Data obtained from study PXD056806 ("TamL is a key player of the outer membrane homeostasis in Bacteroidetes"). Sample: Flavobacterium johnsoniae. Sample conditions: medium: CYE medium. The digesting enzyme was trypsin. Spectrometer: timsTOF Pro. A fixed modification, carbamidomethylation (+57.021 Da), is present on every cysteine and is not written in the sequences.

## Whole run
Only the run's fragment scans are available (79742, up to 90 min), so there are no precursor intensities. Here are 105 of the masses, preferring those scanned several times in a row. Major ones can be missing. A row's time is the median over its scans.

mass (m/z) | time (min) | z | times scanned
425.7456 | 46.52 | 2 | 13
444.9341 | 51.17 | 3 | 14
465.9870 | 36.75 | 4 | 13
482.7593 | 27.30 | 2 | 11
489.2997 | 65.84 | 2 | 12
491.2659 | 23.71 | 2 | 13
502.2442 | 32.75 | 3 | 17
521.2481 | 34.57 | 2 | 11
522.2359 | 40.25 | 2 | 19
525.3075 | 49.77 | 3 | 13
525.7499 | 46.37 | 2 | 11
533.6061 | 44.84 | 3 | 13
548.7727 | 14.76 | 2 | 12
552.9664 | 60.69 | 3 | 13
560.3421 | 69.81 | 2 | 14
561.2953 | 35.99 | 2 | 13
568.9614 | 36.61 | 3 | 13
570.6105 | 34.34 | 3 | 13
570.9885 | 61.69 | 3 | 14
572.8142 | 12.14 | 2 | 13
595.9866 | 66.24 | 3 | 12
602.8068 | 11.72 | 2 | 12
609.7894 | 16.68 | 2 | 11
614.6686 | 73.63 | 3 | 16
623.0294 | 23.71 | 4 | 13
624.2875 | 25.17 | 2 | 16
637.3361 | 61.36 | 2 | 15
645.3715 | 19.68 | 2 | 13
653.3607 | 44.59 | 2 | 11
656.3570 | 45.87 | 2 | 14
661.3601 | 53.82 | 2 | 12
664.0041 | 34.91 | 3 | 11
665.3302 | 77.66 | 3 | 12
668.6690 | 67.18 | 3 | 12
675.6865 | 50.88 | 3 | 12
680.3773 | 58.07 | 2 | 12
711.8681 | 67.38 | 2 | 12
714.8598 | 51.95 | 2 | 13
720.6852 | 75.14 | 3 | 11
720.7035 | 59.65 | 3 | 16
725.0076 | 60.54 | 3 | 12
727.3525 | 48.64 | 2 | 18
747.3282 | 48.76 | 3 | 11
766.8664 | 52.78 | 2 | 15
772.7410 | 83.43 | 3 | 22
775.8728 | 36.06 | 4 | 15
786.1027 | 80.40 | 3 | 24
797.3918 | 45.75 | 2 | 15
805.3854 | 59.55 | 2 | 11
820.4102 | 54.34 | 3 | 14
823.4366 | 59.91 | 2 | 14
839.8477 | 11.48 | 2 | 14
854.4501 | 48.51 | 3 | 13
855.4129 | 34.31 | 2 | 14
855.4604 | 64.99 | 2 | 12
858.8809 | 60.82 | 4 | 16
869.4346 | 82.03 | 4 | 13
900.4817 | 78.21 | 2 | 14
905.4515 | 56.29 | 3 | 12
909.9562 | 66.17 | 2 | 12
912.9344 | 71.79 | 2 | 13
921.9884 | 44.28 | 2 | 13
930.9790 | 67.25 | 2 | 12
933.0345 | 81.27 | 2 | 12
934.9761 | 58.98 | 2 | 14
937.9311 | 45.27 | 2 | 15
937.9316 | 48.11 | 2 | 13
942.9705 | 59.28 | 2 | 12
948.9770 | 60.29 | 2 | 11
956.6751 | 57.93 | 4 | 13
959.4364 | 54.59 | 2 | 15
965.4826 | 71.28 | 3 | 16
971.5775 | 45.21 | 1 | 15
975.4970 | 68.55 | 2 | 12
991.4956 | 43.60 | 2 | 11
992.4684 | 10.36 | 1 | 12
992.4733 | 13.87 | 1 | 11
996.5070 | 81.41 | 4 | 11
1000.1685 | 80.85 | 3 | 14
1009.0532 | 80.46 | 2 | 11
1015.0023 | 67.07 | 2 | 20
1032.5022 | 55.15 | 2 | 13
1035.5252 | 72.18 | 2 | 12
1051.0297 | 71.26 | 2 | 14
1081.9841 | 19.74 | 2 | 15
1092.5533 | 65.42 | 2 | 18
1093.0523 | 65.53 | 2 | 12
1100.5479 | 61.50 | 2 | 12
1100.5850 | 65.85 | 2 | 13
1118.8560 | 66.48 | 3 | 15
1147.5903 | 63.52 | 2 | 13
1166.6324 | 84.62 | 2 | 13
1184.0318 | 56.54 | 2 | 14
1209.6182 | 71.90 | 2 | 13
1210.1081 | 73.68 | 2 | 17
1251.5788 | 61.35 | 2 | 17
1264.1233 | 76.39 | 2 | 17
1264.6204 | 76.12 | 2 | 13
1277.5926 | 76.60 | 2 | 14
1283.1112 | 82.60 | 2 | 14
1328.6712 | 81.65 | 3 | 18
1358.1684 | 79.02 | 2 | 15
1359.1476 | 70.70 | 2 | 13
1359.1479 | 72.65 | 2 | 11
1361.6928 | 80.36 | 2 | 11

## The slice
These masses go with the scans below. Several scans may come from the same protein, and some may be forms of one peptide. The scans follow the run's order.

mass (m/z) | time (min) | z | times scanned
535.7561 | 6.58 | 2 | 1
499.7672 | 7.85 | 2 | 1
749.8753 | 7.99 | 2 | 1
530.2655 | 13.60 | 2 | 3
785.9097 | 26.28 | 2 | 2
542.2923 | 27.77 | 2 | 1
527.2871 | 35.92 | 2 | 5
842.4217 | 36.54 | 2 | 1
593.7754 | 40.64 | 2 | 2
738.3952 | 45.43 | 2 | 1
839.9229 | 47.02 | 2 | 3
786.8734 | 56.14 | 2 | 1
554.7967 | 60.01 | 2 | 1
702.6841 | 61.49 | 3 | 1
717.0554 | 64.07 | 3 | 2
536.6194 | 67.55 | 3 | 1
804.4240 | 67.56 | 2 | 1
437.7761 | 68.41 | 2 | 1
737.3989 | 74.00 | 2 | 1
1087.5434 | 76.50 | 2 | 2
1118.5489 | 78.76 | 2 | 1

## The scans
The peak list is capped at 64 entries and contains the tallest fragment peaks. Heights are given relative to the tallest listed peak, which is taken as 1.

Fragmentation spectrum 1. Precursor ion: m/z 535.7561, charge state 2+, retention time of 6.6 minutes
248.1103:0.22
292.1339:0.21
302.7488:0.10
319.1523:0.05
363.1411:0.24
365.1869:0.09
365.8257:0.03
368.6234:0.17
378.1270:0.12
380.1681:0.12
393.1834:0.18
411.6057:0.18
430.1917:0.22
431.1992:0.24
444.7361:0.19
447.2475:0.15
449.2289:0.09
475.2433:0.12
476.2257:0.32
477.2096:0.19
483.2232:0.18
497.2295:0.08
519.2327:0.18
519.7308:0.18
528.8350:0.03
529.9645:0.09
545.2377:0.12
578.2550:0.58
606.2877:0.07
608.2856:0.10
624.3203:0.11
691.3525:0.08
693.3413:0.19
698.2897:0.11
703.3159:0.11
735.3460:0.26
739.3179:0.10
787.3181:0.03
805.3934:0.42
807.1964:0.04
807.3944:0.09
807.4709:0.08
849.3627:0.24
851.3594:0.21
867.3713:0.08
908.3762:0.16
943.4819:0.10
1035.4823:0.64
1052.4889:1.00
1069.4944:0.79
Matched peaks: 578.2550 y5 | 691.3525 y6 +I | 805.3934 y7 +N | 380.1681 b3 +QHN | 867.3713 b7 | 430.1917 y4-17 | 248.1103 b2-18 | 363.1411 b3-17 | 475.2433 b4-18 | 476.2257 b4-17 | 606.2877 b5-18 | 849.3627 b7-18
Call: QHNIMQDGK (very strong)

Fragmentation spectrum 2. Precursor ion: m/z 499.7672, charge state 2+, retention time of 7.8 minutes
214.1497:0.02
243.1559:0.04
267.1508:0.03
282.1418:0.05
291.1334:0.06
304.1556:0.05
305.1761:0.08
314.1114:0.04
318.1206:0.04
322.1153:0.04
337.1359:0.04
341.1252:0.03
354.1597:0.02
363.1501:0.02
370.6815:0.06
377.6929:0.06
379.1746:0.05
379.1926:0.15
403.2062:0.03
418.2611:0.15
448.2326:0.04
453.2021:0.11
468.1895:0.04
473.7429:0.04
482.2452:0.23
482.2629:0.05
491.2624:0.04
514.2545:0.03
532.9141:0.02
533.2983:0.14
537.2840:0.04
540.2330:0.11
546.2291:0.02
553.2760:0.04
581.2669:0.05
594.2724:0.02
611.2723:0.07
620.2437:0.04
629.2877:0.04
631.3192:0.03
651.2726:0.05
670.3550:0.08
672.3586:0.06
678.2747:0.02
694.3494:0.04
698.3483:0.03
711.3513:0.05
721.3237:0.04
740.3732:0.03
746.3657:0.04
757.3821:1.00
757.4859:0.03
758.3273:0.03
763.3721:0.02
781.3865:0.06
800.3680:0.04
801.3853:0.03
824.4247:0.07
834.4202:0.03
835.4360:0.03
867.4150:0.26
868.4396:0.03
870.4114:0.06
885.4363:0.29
Matched peaks: 305.1761 y3 +SAK | 418.2611 y4 +I | 533.2983 y5 +D | 267.1508 y5^2+ | 670.3550 y6 +H | 757.3821 y7 +S | 379.1926 y7^2+ | 885.4363 y8 +Q | 581.2669 b5 | 291.1334 b5^2+ | 694.3494 b6 +I | 781.3865 b7 +S | 370.6815 y7-17^2+ | 867.4150 y8-18 | 448.2326 b4-18 | 763.3721 b7-18 | 834.4202 b8-18 | 491.2624 parent-17^2+
Call: IQSHDISAK (very strong)

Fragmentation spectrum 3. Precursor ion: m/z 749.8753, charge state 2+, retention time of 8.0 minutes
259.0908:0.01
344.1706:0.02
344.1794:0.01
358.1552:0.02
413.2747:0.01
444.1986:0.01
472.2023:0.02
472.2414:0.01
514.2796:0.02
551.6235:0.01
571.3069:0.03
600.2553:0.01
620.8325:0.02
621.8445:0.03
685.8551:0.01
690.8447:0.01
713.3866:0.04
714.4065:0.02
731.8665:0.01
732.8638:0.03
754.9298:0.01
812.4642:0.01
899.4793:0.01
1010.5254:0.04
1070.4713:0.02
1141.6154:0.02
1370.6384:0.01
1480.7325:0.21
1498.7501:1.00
Matched peaks: 713.3866 y6 | 812.4642 y7 +V | 899.4793 y8 +S | 514.2796 y9^2+ +Q | 1141.6154 y10 +N | 571.3069 y10^2+ | 620.8325 y11^2+ +V | 259.0908 b2 +EE | 358.1552 b3 +V | 472.2023 b4 +N | 600.2553 b5 +Q | 1010.5254 y9-17 | 1070.4713 b10-17 | 1498.7501 parent
Call: EEVNQSVATEHKK (very strong)

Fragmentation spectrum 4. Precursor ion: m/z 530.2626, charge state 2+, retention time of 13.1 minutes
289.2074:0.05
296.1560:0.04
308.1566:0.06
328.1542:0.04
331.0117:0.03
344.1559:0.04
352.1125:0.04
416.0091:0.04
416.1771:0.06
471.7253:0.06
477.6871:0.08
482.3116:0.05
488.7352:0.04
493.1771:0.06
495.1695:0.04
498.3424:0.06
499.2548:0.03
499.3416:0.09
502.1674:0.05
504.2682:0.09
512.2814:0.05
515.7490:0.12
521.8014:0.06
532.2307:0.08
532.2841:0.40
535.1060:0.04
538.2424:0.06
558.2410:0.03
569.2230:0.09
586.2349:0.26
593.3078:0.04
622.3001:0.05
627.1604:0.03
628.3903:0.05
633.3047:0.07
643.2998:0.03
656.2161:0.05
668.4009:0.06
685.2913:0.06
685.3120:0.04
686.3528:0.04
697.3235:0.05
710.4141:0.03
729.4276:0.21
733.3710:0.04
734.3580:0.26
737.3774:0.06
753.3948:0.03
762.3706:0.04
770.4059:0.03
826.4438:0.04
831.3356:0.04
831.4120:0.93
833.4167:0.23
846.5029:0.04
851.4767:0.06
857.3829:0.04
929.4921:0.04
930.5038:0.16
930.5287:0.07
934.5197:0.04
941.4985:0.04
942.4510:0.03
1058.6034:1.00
Matched peaks: 504.2682 y4 | 633.3047 y5 +E | 734.3580 y6 +T | 831.4120 y7 +P | 685.3120 b6 | 942.4510 y8-18 | 471.7253 y8-18^2+ | 328.1542 EPT internal | 586.2349 PTEEE internal
Call: VEPTEEEVK (very strong)

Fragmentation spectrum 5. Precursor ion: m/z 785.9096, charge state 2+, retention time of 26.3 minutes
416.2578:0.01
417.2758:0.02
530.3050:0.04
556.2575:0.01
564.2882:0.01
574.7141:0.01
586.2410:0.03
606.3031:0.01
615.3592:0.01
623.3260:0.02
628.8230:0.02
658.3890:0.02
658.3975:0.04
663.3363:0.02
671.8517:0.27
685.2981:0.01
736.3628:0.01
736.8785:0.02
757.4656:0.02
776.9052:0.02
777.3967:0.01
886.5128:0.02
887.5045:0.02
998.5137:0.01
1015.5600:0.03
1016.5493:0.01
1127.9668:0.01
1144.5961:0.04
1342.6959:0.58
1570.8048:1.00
Compared with scan 4, the neutral mass is about 511.29 Da heavier. The peaks in common include that scan's b6. Shifted by that mass: that scan's y4 to 1015.5600 (y8 here), y5 to 1144.5961 (y9 here), y7 to 1342.6959 (y11 here).
Matched peaks: 416.2578 y3 +QIR | 530.3050 y4 +N | 658.3975 y5 +K | 757.4656 y6 +V | 886.5128 y7 +E | 1015.5600 y8 +E | 1144.5961 y9 +E | 623.3260 y10^2+ +T | 1342.6959 y11 +P | 671.8517 y11^2+ | 736.3628 y12^2+ +E | 556.2575 b5 | 685.2981 b6 +E | 998.5137 y8-17 | 564.2882 y9-17^2+ | 663.3363 y11-17^2+ | 776.9052 parent-18^2+ | 777.3967 parent-17^2+ | 1570.8048 parent
Call: VEPTEEEVKNQIR (very strong)

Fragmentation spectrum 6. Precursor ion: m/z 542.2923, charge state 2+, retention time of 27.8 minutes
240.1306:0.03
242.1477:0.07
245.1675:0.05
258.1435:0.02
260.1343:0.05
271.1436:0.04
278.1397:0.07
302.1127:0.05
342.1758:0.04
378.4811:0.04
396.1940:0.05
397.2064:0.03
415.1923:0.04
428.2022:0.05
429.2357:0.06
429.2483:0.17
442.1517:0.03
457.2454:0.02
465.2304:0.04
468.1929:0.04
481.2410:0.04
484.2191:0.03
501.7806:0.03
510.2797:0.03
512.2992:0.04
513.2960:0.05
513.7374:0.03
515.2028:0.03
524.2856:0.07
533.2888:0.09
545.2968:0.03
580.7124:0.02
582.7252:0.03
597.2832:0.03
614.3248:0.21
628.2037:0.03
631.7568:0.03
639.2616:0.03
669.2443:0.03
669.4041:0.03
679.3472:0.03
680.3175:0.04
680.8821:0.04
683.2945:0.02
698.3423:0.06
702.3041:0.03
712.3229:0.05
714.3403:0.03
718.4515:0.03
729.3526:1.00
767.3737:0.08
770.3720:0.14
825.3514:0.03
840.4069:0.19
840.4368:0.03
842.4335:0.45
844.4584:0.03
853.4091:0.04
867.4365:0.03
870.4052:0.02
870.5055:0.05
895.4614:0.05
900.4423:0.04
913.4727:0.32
Matched peaks: 429.2483 y4 | 614.3248 y6 +AN | 729.3526 y7 +D | 842.4335 y8 +I | 913.4727 y9 +A | 457.2454 y9^2+ | 242.1477 b3 +GIA | 712.3229 y7-17 | 895.4614 y9-18 | 533.2888 parent-18^2+
Call: GIAIDANPNAK (very strong)

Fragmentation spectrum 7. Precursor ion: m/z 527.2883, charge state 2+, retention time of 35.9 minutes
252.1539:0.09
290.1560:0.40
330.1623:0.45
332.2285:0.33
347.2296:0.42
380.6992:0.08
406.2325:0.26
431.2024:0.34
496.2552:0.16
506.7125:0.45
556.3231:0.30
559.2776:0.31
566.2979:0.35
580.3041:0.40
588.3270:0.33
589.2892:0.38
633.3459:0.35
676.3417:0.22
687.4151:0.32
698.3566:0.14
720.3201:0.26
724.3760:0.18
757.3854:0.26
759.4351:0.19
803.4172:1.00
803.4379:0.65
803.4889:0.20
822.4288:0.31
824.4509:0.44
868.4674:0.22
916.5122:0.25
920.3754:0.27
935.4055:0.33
Matched peaks: 589.2892 y5 | 803.4172 y7 +TL | 580.3041 b5 | 822.4288 b7 +EI | 330.1623 TLD internal
Call: HITLDEIGR (very strong)

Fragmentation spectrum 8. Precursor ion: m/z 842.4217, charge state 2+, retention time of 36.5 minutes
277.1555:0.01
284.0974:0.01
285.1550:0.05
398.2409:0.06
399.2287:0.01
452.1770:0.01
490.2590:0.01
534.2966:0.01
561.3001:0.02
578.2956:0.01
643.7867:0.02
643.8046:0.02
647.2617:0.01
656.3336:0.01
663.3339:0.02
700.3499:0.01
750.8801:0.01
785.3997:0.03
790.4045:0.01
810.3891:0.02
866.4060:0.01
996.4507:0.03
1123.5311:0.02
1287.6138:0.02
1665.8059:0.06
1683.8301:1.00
Matched peaks: 866.4060 y7 | 1123.5311 y9 +KE | 643.8046 y10^2+ +Y | 700.3499 y11^2+ +I | 785.3997 y13^2+ +AV | 285.1550 b3 +NAV | 398.2409 b4 +I | 561.3001 b5 +Y | 1683.8301 parent
Call: NAVIYKEENLYGDR (strong)

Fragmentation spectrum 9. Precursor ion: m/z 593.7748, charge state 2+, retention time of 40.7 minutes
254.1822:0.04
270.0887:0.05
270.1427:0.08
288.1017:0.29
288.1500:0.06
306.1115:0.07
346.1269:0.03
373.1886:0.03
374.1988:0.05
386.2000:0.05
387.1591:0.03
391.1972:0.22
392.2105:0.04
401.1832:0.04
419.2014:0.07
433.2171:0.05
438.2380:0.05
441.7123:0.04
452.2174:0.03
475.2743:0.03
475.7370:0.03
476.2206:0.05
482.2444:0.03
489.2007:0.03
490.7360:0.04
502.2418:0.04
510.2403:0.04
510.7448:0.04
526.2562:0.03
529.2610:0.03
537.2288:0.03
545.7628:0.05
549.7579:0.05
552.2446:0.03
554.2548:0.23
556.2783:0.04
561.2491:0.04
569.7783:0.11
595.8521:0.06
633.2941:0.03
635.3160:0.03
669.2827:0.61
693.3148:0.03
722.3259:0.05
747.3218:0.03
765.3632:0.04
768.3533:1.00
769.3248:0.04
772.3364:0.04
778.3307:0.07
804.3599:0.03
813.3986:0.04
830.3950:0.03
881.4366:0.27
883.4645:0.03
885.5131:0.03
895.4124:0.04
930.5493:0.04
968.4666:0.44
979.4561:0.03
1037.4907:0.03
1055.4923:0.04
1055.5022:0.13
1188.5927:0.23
Matched peaks: 391.1972 y3 +TDR | 554.2548 y4 +Y | 669.2827 y5 +D | 768.3533 y6 +V | 881.4366 y7 +I | 968.4666 y8 +S | 1055.5022 y9 +S | 306.1115 b3 +MSS | 419.2014 b4 +I | 633.2941 b6 +VD | 373.1886 y3-18 | 537.2288 y4-17 | 475.7370 y8-18^2+ | 476.2206 y8-17^2+ | 1037.4907 y9-18 | 288.1017 b3-18 | 401.1832 b4-18 | 778.3307 b7-18
Call: MSSIVDYTDR (very strong)

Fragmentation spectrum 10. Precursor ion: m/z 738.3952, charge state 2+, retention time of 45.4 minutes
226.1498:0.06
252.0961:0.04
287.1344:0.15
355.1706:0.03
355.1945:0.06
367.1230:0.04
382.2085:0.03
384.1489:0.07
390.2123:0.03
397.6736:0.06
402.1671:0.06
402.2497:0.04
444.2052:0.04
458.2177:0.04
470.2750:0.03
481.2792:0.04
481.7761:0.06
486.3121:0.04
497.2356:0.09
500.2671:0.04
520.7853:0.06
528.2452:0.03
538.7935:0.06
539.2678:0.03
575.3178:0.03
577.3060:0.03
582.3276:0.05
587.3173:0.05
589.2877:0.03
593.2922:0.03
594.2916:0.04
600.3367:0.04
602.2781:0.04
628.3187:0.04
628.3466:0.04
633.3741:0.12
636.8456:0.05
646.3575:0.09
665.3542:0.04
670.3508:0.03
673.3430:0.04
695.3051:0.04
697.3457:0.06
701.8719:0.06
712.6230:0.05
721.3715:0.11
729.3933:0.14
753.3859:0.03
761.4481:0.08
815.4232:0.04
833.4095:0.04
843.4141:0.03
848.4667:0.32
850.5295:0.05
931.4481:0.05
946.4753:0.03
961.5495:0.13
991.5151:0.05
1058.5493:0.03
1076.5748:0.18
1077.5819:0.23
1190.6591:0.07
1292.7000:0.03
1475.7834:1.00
Matched peaks: 486.3121 y4 | 633.3741 y5 +F | 848.4667 y7 +SQ | 961.5495 y8 +L | 481.2792 y8^2+ | 1076.5748 y9 +D | 538.7935 y9^2+ | 287.1344 b3 +GQT | 843.4141 b8 | 665.3542 b12^2+ | 636.8456 y11-18^2+ | 382.2085 b4-18 | 497.2356 b5-18 | 697.3457 b7-18 | 815.4232 a8 | 729.3933 parent-18^2+ | 1475.7834 parent | 390.2123 FNK internal | 1077.5819 y9 M+1
Call: GQTIDLSQFNKPK (very strong)

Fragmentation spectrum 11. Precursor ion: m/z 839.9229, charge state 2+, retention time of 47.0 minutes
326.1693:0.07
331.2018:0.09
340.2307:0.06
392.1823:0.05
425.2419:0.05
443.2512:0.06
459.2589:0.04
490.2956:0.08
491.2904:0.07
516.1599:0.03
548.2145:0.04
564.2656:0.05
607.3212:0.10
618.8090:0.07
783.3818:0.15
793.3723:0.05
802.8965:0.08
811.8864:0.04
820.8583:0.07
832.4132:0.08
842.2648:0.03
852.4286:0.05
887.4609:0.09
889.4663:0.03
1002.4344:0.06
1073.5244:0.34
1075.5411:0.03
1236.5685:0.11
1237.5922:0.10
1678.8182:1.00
Matched peaks: 490.2956 y4 | 887.4609 y7 +SYF | 1073.5244 y9 +AD | 1236.5685 y10 +Y | 618.8090 y10^2+ | 783.3818 y13^2+ +TEV | 443.2512 b4 | 326.1693 b3-18 | 425.2419 b4-18 | 392.1823 EVY internal
Call: ITEVYADSYFNTKK (strong)

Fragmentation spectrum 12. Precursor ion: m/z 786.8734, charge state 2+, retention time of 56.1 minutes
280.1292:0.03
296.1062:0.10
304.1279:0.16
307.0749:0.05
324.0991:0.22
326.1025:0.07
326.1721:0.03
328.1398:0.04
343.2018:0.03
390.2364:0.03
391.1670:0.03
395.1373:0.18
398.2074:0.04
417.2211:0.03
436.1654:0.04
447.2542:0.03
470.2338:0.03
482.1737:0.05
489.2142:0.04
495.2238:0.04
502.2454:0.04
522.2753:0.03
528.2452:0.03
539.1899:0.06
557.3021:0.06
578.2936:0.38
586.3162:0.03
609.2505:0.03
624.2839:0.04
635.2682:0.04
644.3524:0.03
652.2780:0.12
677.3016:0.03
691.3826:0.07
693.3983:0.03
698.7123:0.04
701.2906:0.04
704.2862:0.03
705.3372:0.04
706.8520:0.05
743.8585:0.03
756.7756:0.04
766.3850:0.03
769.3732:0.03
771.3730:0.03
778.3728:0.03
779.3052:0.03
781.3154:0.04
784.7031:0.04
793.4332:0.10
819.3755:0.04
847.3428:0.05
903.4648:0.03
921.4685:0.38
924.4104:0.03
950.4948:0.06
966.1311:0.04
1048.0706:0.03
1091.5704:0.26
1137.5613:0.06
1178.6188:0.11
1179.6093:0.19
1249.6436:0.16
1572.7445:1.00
Matched peaks: 390.2364 y4 | 578.2936 y6 +GM | 691.3826 y7 +I | 921.4685 y9 +ET | 1091.5704 y11 +GL | 1178.6188 y12 +S | 1249.6436 y13 +A | 705.3372 y14^2+ +C | 324.0991 b2 +YC | 395.1373 b3 +A | 482.1737 b4 +S | 539.1899 b5 +G | 652.2780 b6 +L | 781.3154 b7 +E | 903.4648 y9-18 | 296.1062 a2 | 624.2839 a6 | 778.3728 parent-17^2+ | 1572.7445 parent
Call: YCASGLETIGMATAK (very strong)

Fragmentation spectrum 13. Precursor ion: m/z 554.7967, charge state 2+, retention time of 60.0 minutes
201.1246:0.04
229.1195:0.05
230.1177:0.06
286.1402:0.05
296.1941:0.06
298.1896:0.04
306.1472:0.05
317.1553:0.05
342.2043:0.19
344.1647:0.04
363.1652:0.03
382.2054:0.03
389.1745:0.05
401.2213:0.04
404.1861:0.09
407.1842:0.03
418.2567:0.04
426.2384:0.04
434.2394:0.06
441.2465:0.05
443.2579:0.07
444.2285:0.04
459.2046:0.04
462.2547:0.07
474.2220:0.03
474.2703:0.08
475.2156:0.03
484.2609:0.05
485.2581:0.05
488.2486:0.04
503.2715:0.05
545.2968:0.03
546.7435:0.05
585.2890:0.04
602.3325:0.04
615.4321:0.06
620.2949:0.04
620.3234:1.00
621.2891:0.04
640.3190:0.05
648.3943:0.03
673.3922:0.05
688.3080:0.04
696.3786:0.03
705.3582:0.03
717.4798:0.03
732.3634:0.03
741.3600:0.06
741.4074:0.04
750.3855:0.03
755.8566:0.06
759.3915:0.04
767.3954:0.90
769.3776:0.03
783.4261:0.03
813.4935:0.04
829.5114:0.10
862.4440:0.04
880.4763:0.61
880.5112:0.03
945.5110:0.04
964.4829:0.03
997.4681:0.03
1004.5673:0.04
Matched peaks: 462.2547 y4 | 620.3234 y6 +GT | 767.3954 y7 +F | 880.4763 y8 +L | 229.1195 b2 +DL | 342.2043 b3 +L | 545.2968 y5-18 | 201.1246 a2 | 306.1472 FGT internal
Call: DLLFGTTVDK (weak) or DILFGTTVDK (weak)

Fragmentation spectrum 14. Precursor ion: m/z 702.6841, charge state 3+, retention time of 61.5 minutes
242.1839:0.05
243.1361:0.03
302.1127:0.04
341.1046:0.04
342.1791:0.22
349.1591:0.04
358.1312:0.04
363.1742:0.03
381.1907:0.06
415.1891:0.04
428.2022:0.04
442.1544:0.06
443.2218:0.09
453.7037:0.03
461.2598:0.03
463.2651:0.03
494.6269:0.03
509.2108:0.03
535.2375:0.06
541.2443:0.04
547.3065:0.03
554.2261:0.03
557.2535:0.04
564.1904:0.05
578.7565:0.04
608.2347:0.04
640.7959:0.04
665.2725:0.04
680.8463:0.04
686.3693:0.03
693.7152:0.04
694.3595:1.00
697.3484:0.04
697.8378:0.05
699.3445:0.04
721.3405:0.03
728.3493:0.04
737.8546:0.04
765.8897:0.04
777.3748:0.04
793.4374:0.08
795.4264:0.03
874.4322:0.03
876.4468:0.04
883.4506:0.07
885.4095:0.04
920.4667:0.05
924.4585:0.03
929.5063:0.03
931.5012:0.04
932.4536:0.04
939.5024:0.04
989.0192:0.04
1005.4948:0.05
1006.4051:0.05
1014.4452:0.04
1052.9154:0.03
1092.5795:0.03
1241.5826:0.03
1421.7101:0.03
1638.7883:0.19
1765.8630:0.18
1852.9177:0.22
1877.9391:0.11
Matched peaks: 694.3595 y6 | 1092.5795 y9 +WLV | 1421.7101 y12 +DVD | 1877.9391 y16 | 342.1791 b3 +NNL | 443.2218 b4 +T | 1014.4452 b9 | 358.1312 NQD internal | 363.1742 PHQ internal
Call: NNLTNQDVDWLVPHQANK (strong)

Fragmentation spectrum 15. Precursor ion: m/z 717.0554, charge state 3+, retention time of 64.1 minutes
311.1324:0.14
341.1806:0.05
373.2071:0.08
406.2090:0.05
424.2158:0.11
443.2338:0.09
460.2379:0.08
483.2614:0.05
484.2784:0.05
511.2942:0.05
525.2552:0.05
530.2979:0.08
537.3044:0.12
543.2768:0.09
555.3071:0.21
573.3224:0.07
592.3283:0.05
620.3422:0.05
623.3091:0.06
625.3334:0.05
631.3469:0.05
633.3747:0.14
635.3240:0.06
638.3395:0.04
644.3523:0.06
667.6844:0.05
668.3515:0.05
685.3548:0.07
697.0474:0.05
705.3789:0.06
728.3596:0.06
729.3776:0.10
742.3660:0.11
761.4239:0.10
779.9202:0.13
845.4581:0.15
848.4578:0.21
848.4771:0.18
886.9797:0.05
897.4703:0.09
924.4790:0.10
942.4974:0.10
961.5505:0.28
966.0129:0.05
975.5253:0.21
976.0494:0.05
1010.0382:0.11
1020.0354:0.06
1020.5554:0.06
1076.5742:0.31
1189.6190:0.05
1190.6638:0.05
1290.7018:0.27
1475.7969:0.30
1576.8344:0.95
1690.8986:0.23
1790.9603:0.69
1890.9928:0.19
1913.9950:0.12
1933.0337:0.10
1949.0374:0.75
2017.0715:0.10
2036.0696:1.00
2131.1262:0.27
Relative to scan 10, the neutral mass is about 673.37 Da heavier. The peaks in common include scan 10's y5, y7, y8 and y9.
Matched peaks: 633.3747 y5 | 761.4239 y6 +Q | 848.4578 y7 +S | 961.5505 y8 +L | 1076.5742 y9 +D | 1290.7018 y11 +TI | 1475.7969 y13 +GQ | 1576.8344 y14 +T | 845.4581 y15^2+ +L | 1790.9603 y16 +T | 1949.0374 y18 +GT | 2036.0696 y19 +S | 460.2379 b5 | 573.3224 b6 +L | 729.3776 y13-18^2+ | 779.9202 y14-18^2+ | 886.9797 y16-18^2+ | 966.0129 y18-18^2+ | 1010.0382 y19-17^2+ | 341.1806 b4-18 | 555.3071 b6-18 | 942.4974 b10-18 | 373.2071 GTTL internal
Call: LSGTTLTGQTIDLSQFNKPK (very strong)

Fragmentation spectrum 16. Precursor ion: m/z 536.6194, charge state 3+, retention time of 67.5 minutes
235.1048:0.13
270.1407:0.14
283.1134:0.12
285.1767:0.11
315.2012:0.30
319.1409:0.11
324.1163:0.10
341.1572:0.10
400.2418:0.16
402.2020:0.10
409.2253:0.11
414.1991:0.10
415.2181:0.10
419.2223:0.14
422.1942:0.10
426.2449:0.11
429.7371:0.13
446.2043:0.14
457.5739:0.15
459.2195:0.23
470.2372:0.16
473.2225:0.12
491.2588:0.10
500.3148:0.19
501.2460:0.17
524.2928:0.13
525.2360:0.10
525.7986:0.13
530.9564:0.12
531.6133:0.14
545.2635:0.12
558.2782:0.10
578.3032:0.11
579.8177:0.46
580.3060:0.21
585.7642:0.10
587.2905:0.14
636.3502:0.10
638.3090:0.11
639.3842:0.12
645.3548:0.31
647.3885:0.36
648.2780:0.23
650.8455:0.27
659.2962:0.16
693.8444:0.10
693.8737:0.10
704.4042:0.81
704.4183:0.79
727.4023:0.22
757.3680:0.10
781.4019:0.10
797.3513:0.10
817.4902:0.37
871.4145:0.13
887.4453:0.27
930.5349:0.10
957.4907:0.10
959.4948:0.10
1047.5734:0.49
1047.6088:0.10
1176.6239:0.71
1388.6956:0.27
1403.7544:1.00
Matched peaks: 315.2012 y3 +PAK | 500.3148 y5 +GK | 647.3885 y6 +F | 704.4042 y7 +G | 817.4902 y8 +L | 1047.5734 y10 +TE | 524.2928 y10^2+ | 1176.6239 y11 +E | 645.3548 y12^2+ +I | 1403.7544 y13 +N | 319.1409 b3 +GFN | 579.8177 y11-18^2+ | 580.3060 y11-17^2+ | 636.3502 y12-18^2+ | 693.8737 y13-17^2+ | 473.2225 IETE internal
Call: GFNIETELGFGKPAK (very strong)

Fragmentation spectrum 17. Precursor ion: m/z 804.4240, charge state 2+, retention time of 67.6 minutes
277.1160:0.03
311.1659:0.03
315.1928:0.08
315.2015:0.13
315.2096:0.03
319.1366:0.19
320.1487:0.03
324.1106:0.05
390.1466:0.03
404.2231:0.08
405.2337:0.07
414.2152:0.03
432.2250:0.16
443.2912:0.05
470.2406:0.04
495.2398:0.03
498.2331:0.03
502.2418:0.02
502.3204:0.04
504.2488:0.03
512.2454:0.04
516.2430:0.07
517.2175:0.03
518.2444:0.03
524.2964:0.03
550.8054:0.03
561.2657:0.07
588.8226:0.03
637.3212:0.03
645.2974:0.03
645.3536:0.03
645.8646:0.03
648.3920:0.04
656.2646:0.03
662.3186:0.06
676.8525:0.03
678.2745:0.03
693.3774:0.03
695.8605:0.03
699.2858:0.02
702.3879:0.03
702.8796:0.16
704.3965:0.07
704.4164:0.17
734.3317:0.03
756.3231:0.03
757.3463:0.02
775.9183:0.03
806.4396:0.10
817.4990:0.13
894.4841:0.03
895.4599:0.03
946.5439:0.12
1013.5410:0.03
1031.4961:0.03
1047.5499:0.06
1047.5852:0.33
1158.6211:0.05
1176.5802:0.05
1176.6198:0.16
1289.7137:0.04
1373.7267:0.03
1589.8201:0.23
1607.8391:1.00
The same neutral mass as scan 16, at another charge and at about the same time. Recurring here: that scan's b3, y3, y7, y8, y10, y10^2+, y11 and y12^2+.
Matched peaks: 315.2015 y3 +PAK | 443.2912 y4 +K | 704.4164 y7 +GFG | 817.4990 y8 +L | 946.5439 y9 +E | 1047.5852 y10 +T | 524.2964 y10^2+ | 1176.6198 y11 +E | 588.8226 y11^2+ | 1289.7137 y12 +I | 645.3536 y12^2+ | 702.3879 y13^2+ +N | 775.9183 y14^2+ +F | 319.1366 b3 +GFN | 432.2250 b4 +I | 561.2657 b5 +E | 662.3186 b6 +T | 695.8605 b13^2+ | 1158.6211 y11-18 | 693.3774 y13-18^2+ | 414.2152 b4-18 | 645.2974 b6-17 | 1607.8391 parent | 504.2488 FNIE internal
Call: GFNIETELGFGKPAK (very strong)

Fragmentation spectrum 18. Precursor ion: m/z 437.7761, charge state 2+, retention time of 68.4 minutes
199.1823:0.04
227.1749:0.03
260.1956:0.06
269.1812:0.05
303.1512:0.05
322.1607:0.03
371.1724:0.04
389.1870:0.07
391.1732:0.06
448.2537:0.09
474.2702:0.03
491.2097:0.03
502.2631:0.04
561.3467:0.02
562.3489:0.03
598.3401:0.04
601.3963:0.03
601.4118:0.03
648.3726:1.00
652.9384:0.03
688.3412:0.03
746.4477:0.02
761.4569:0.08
Matched peaks: 260.1956 y2 +LK | 448.2537 y4 +MG | 561.3467 y5 +L | 648.3726 y6 +S | 761.4569 y7 +I | 227.1749 b2 +LI | 199.1823 a2 | 389.1870 SLMG internal
Call: LISLMGLK (very strong)

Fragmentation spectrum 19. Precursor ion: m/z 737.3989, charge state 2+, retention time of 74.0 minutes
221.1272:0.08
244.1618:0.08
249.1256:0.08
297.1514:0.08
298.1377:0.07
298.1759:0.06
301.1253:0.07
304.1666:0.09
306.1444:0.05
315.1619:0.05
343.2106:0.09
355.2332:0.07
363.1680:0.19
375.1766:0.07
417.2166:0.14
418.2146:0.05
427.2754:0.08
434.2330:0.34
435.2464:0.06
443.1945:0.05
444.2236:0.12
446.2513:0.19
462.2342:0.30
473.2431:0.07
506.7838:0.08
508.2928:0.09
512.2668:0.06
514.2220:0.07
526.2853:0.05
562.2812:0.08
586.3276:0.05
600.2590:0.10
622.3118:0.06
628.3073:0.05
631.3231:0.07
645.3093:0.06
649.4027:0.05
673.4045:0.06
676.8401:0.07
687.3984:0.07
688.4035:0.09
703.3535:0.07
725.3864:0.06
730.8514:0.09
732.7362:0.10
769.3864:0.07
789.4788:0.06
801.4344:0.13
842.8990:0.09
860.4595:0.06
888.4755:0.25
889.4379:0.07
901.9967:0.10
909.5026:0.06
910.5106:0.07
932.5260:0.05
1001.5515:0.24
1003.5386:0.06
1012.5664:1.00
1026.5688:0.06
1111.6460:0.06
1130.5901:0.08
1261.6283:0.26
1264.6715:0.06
Matched peaks: 244.1618 y2 +PK | 801.4344 y7 | 888.4755 y8 +S | 1001.5515 y9 +L | 1130.5901 y10 +E | 1261.6283 y11 +M | 631.3231 y11^2+ | 473.2431 b4 | 586.3276 b5 +L | 622.3118 y11-18^2+
Call: VLMELSEDLSIPK (very strong)

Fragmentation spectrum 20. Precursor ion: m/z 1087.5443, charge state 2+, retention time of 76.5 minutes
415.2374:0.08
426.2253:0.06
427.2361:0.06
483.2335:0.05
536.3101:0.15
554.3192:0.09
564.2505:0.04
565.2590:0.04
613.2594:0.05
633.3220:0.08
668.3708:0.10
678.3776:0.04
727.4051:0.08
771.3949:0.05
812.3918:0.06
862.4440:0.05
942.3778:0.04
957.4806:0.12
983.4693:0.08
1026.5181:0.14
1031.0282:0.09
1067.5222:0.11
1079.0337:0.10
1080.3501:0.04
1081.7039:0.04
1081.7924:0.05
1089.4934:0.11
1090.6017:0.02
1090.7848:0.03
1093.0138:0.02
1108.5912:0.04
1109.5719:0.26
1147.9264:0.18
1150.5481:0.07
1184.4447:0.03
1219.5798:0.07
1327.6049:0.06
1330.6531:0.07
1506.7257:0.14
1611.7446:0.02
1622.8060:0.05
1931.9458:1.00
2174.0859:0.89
Matched peaks: -
Call: none found

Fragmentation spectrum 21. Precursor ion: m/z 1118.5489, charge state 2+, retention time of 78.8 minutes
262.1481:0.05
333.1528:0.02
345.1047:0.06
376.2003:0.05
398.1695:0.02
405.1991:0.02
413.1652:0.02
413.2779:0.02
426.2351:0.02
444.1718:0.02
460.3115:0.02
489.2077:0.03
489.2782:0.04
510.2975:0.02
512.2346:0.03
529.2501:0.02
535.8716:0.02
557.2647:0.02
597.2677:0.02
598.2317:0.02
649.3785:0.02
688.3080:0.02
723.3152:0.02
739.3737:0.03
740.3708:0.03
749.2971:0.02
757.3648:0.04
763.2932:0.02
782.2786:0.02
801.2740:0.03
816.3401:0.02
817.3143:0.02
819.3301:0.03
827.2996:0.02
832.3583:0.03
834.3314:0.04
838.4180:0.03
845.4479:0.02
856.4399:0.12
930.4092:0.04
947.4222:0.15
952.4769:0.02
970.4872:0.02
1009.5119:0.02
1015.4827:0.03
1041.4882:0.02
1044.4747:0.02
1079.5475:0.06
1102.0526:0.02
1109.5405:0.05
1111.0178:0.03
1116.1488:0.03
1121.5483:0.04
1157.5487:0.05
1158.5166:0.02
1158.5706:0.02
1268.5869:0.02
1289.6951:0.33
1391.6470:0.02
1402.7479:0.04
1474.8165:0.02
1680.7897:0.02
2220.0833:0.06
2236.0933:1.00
Matched peaks: 262.1481 y2 +SR | 376.2003 y3 +N | 489.2782 y4 +L | 845.4479 y7 +DQI | 1079.5475 y9 +SF | 1289.6951 y11 +PI | 1402.7479 y12 +L | 952.4769 y17^2+ | 1009.5119 y18^2+ +N | 333.1528 b3 +AFN | 763.2932 b7 | 834.3314 b8 +A | 947.4222 b9 +L | 1044.4747 b10 +P | 1157.5487 b11 +I | 1391.6470 b13 +SF | 816.3401 b8-18 | 817.3143 b8-17 | 930.4092 b9-17 | 1109.5405 parent-18^2+ | 2236.0933 parent
Call: AFNDNNSALPISFDQILNSR (very strong)
Another precursor seems to contribute: DGGDVISLVNPDDYEGMTVLK [z=2] - 345.1047 b4 | 444.1718 b5 | 460.3115 y4 | 856.4399 b9 | 970.4872 b10

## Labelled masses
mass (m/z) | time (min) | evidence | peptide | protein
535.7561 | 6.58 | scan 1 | QHNIMQDGK | fabH
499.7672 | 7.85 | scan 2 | IQSHDISAK | infB
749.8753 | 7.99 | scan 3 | EEVNQSVATEHKK | mntH
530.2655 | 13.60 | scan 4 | VEPTEEEVK | infB
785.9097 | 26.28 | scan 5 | VEPTEEEVKNQIR | infB
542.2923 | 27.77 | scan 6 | GIAIDANPNAK | infB
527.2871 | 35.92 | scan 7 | HITLDEIGR | infB
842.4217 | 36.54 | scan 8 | NAVIYKEENLYGDR | gldN
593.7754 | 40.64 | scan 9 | MSSIVDYTDR | fabH
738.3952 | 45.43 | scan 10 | GQTIDLSQFNKPK | infB
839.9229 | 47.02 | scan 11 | ITEVYADSYFNTKK | gldN
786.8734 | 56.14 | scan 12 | YCASGLETIGMATAK | acetyl-CoA C-acyltransferase (A0A1M5IZT2)
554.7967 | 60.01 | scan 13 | DLLFGTTVDK (I or L uncertain) | mntH
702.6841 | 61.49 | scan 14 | NNLTNQDVDWLVPHQANK | fabH
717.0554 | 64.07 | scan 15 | LSGTTLTGQTIDLSQFNKPK | infB
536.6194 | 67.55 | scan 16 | GFNIETELGFGKPAK | mntH
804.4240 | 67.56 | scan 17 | GFNIETELGFGKPAK | mntH
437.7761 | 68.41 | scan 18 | LISLMGLK | acetyl-CoA C-acyltransferase (A0A1M5IZT2)
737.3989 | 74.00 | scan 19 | VLMELSEDLSIPK | kup
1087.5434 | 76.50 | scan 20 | unlabelled | -
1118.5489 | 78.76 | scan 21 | AFNDNNSALPISFDQILNSR | gldN

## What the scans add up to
- Scans 1, 9 and 14: 3 peptides of Beta-ketoacyl-[acyl-carrier-protein] synthase III (fabH, A0A1M5TIL7). These scans cover residues 146-155, 214-222 and 243-260 of its 332 residues.
- Scans 2, 4, 5, 6, 7, 10 and 15: 7 peptides of Translation initiation factor IF-2 (infB, A5FJF9). These scans cover residues 31-41, 213-232, 320-332, 594-602 and 737-745 of its 956 residues.
- Scans 3, 13, 16 and 17: 3 peptides of Divalent metal cation transporter MntH (mntH, A5FLF3). These scans cover residues 6-18, 560-574 and 600-609 of its 622 residues.
- Scans 8, 11 and 21: 3 peptides of GldN (gldN, Q5EGM2). These scans cover residues 109-122, 260-279 and 282-295 of its 329 residues.
- Scans 12 and 18: 2 peptides of acetyl-CoA C-acyltransferase (SAMN05444388_102311, A0A1M5IZT2). These scans cover residues 71-78 and 90-104 of its 393 residues.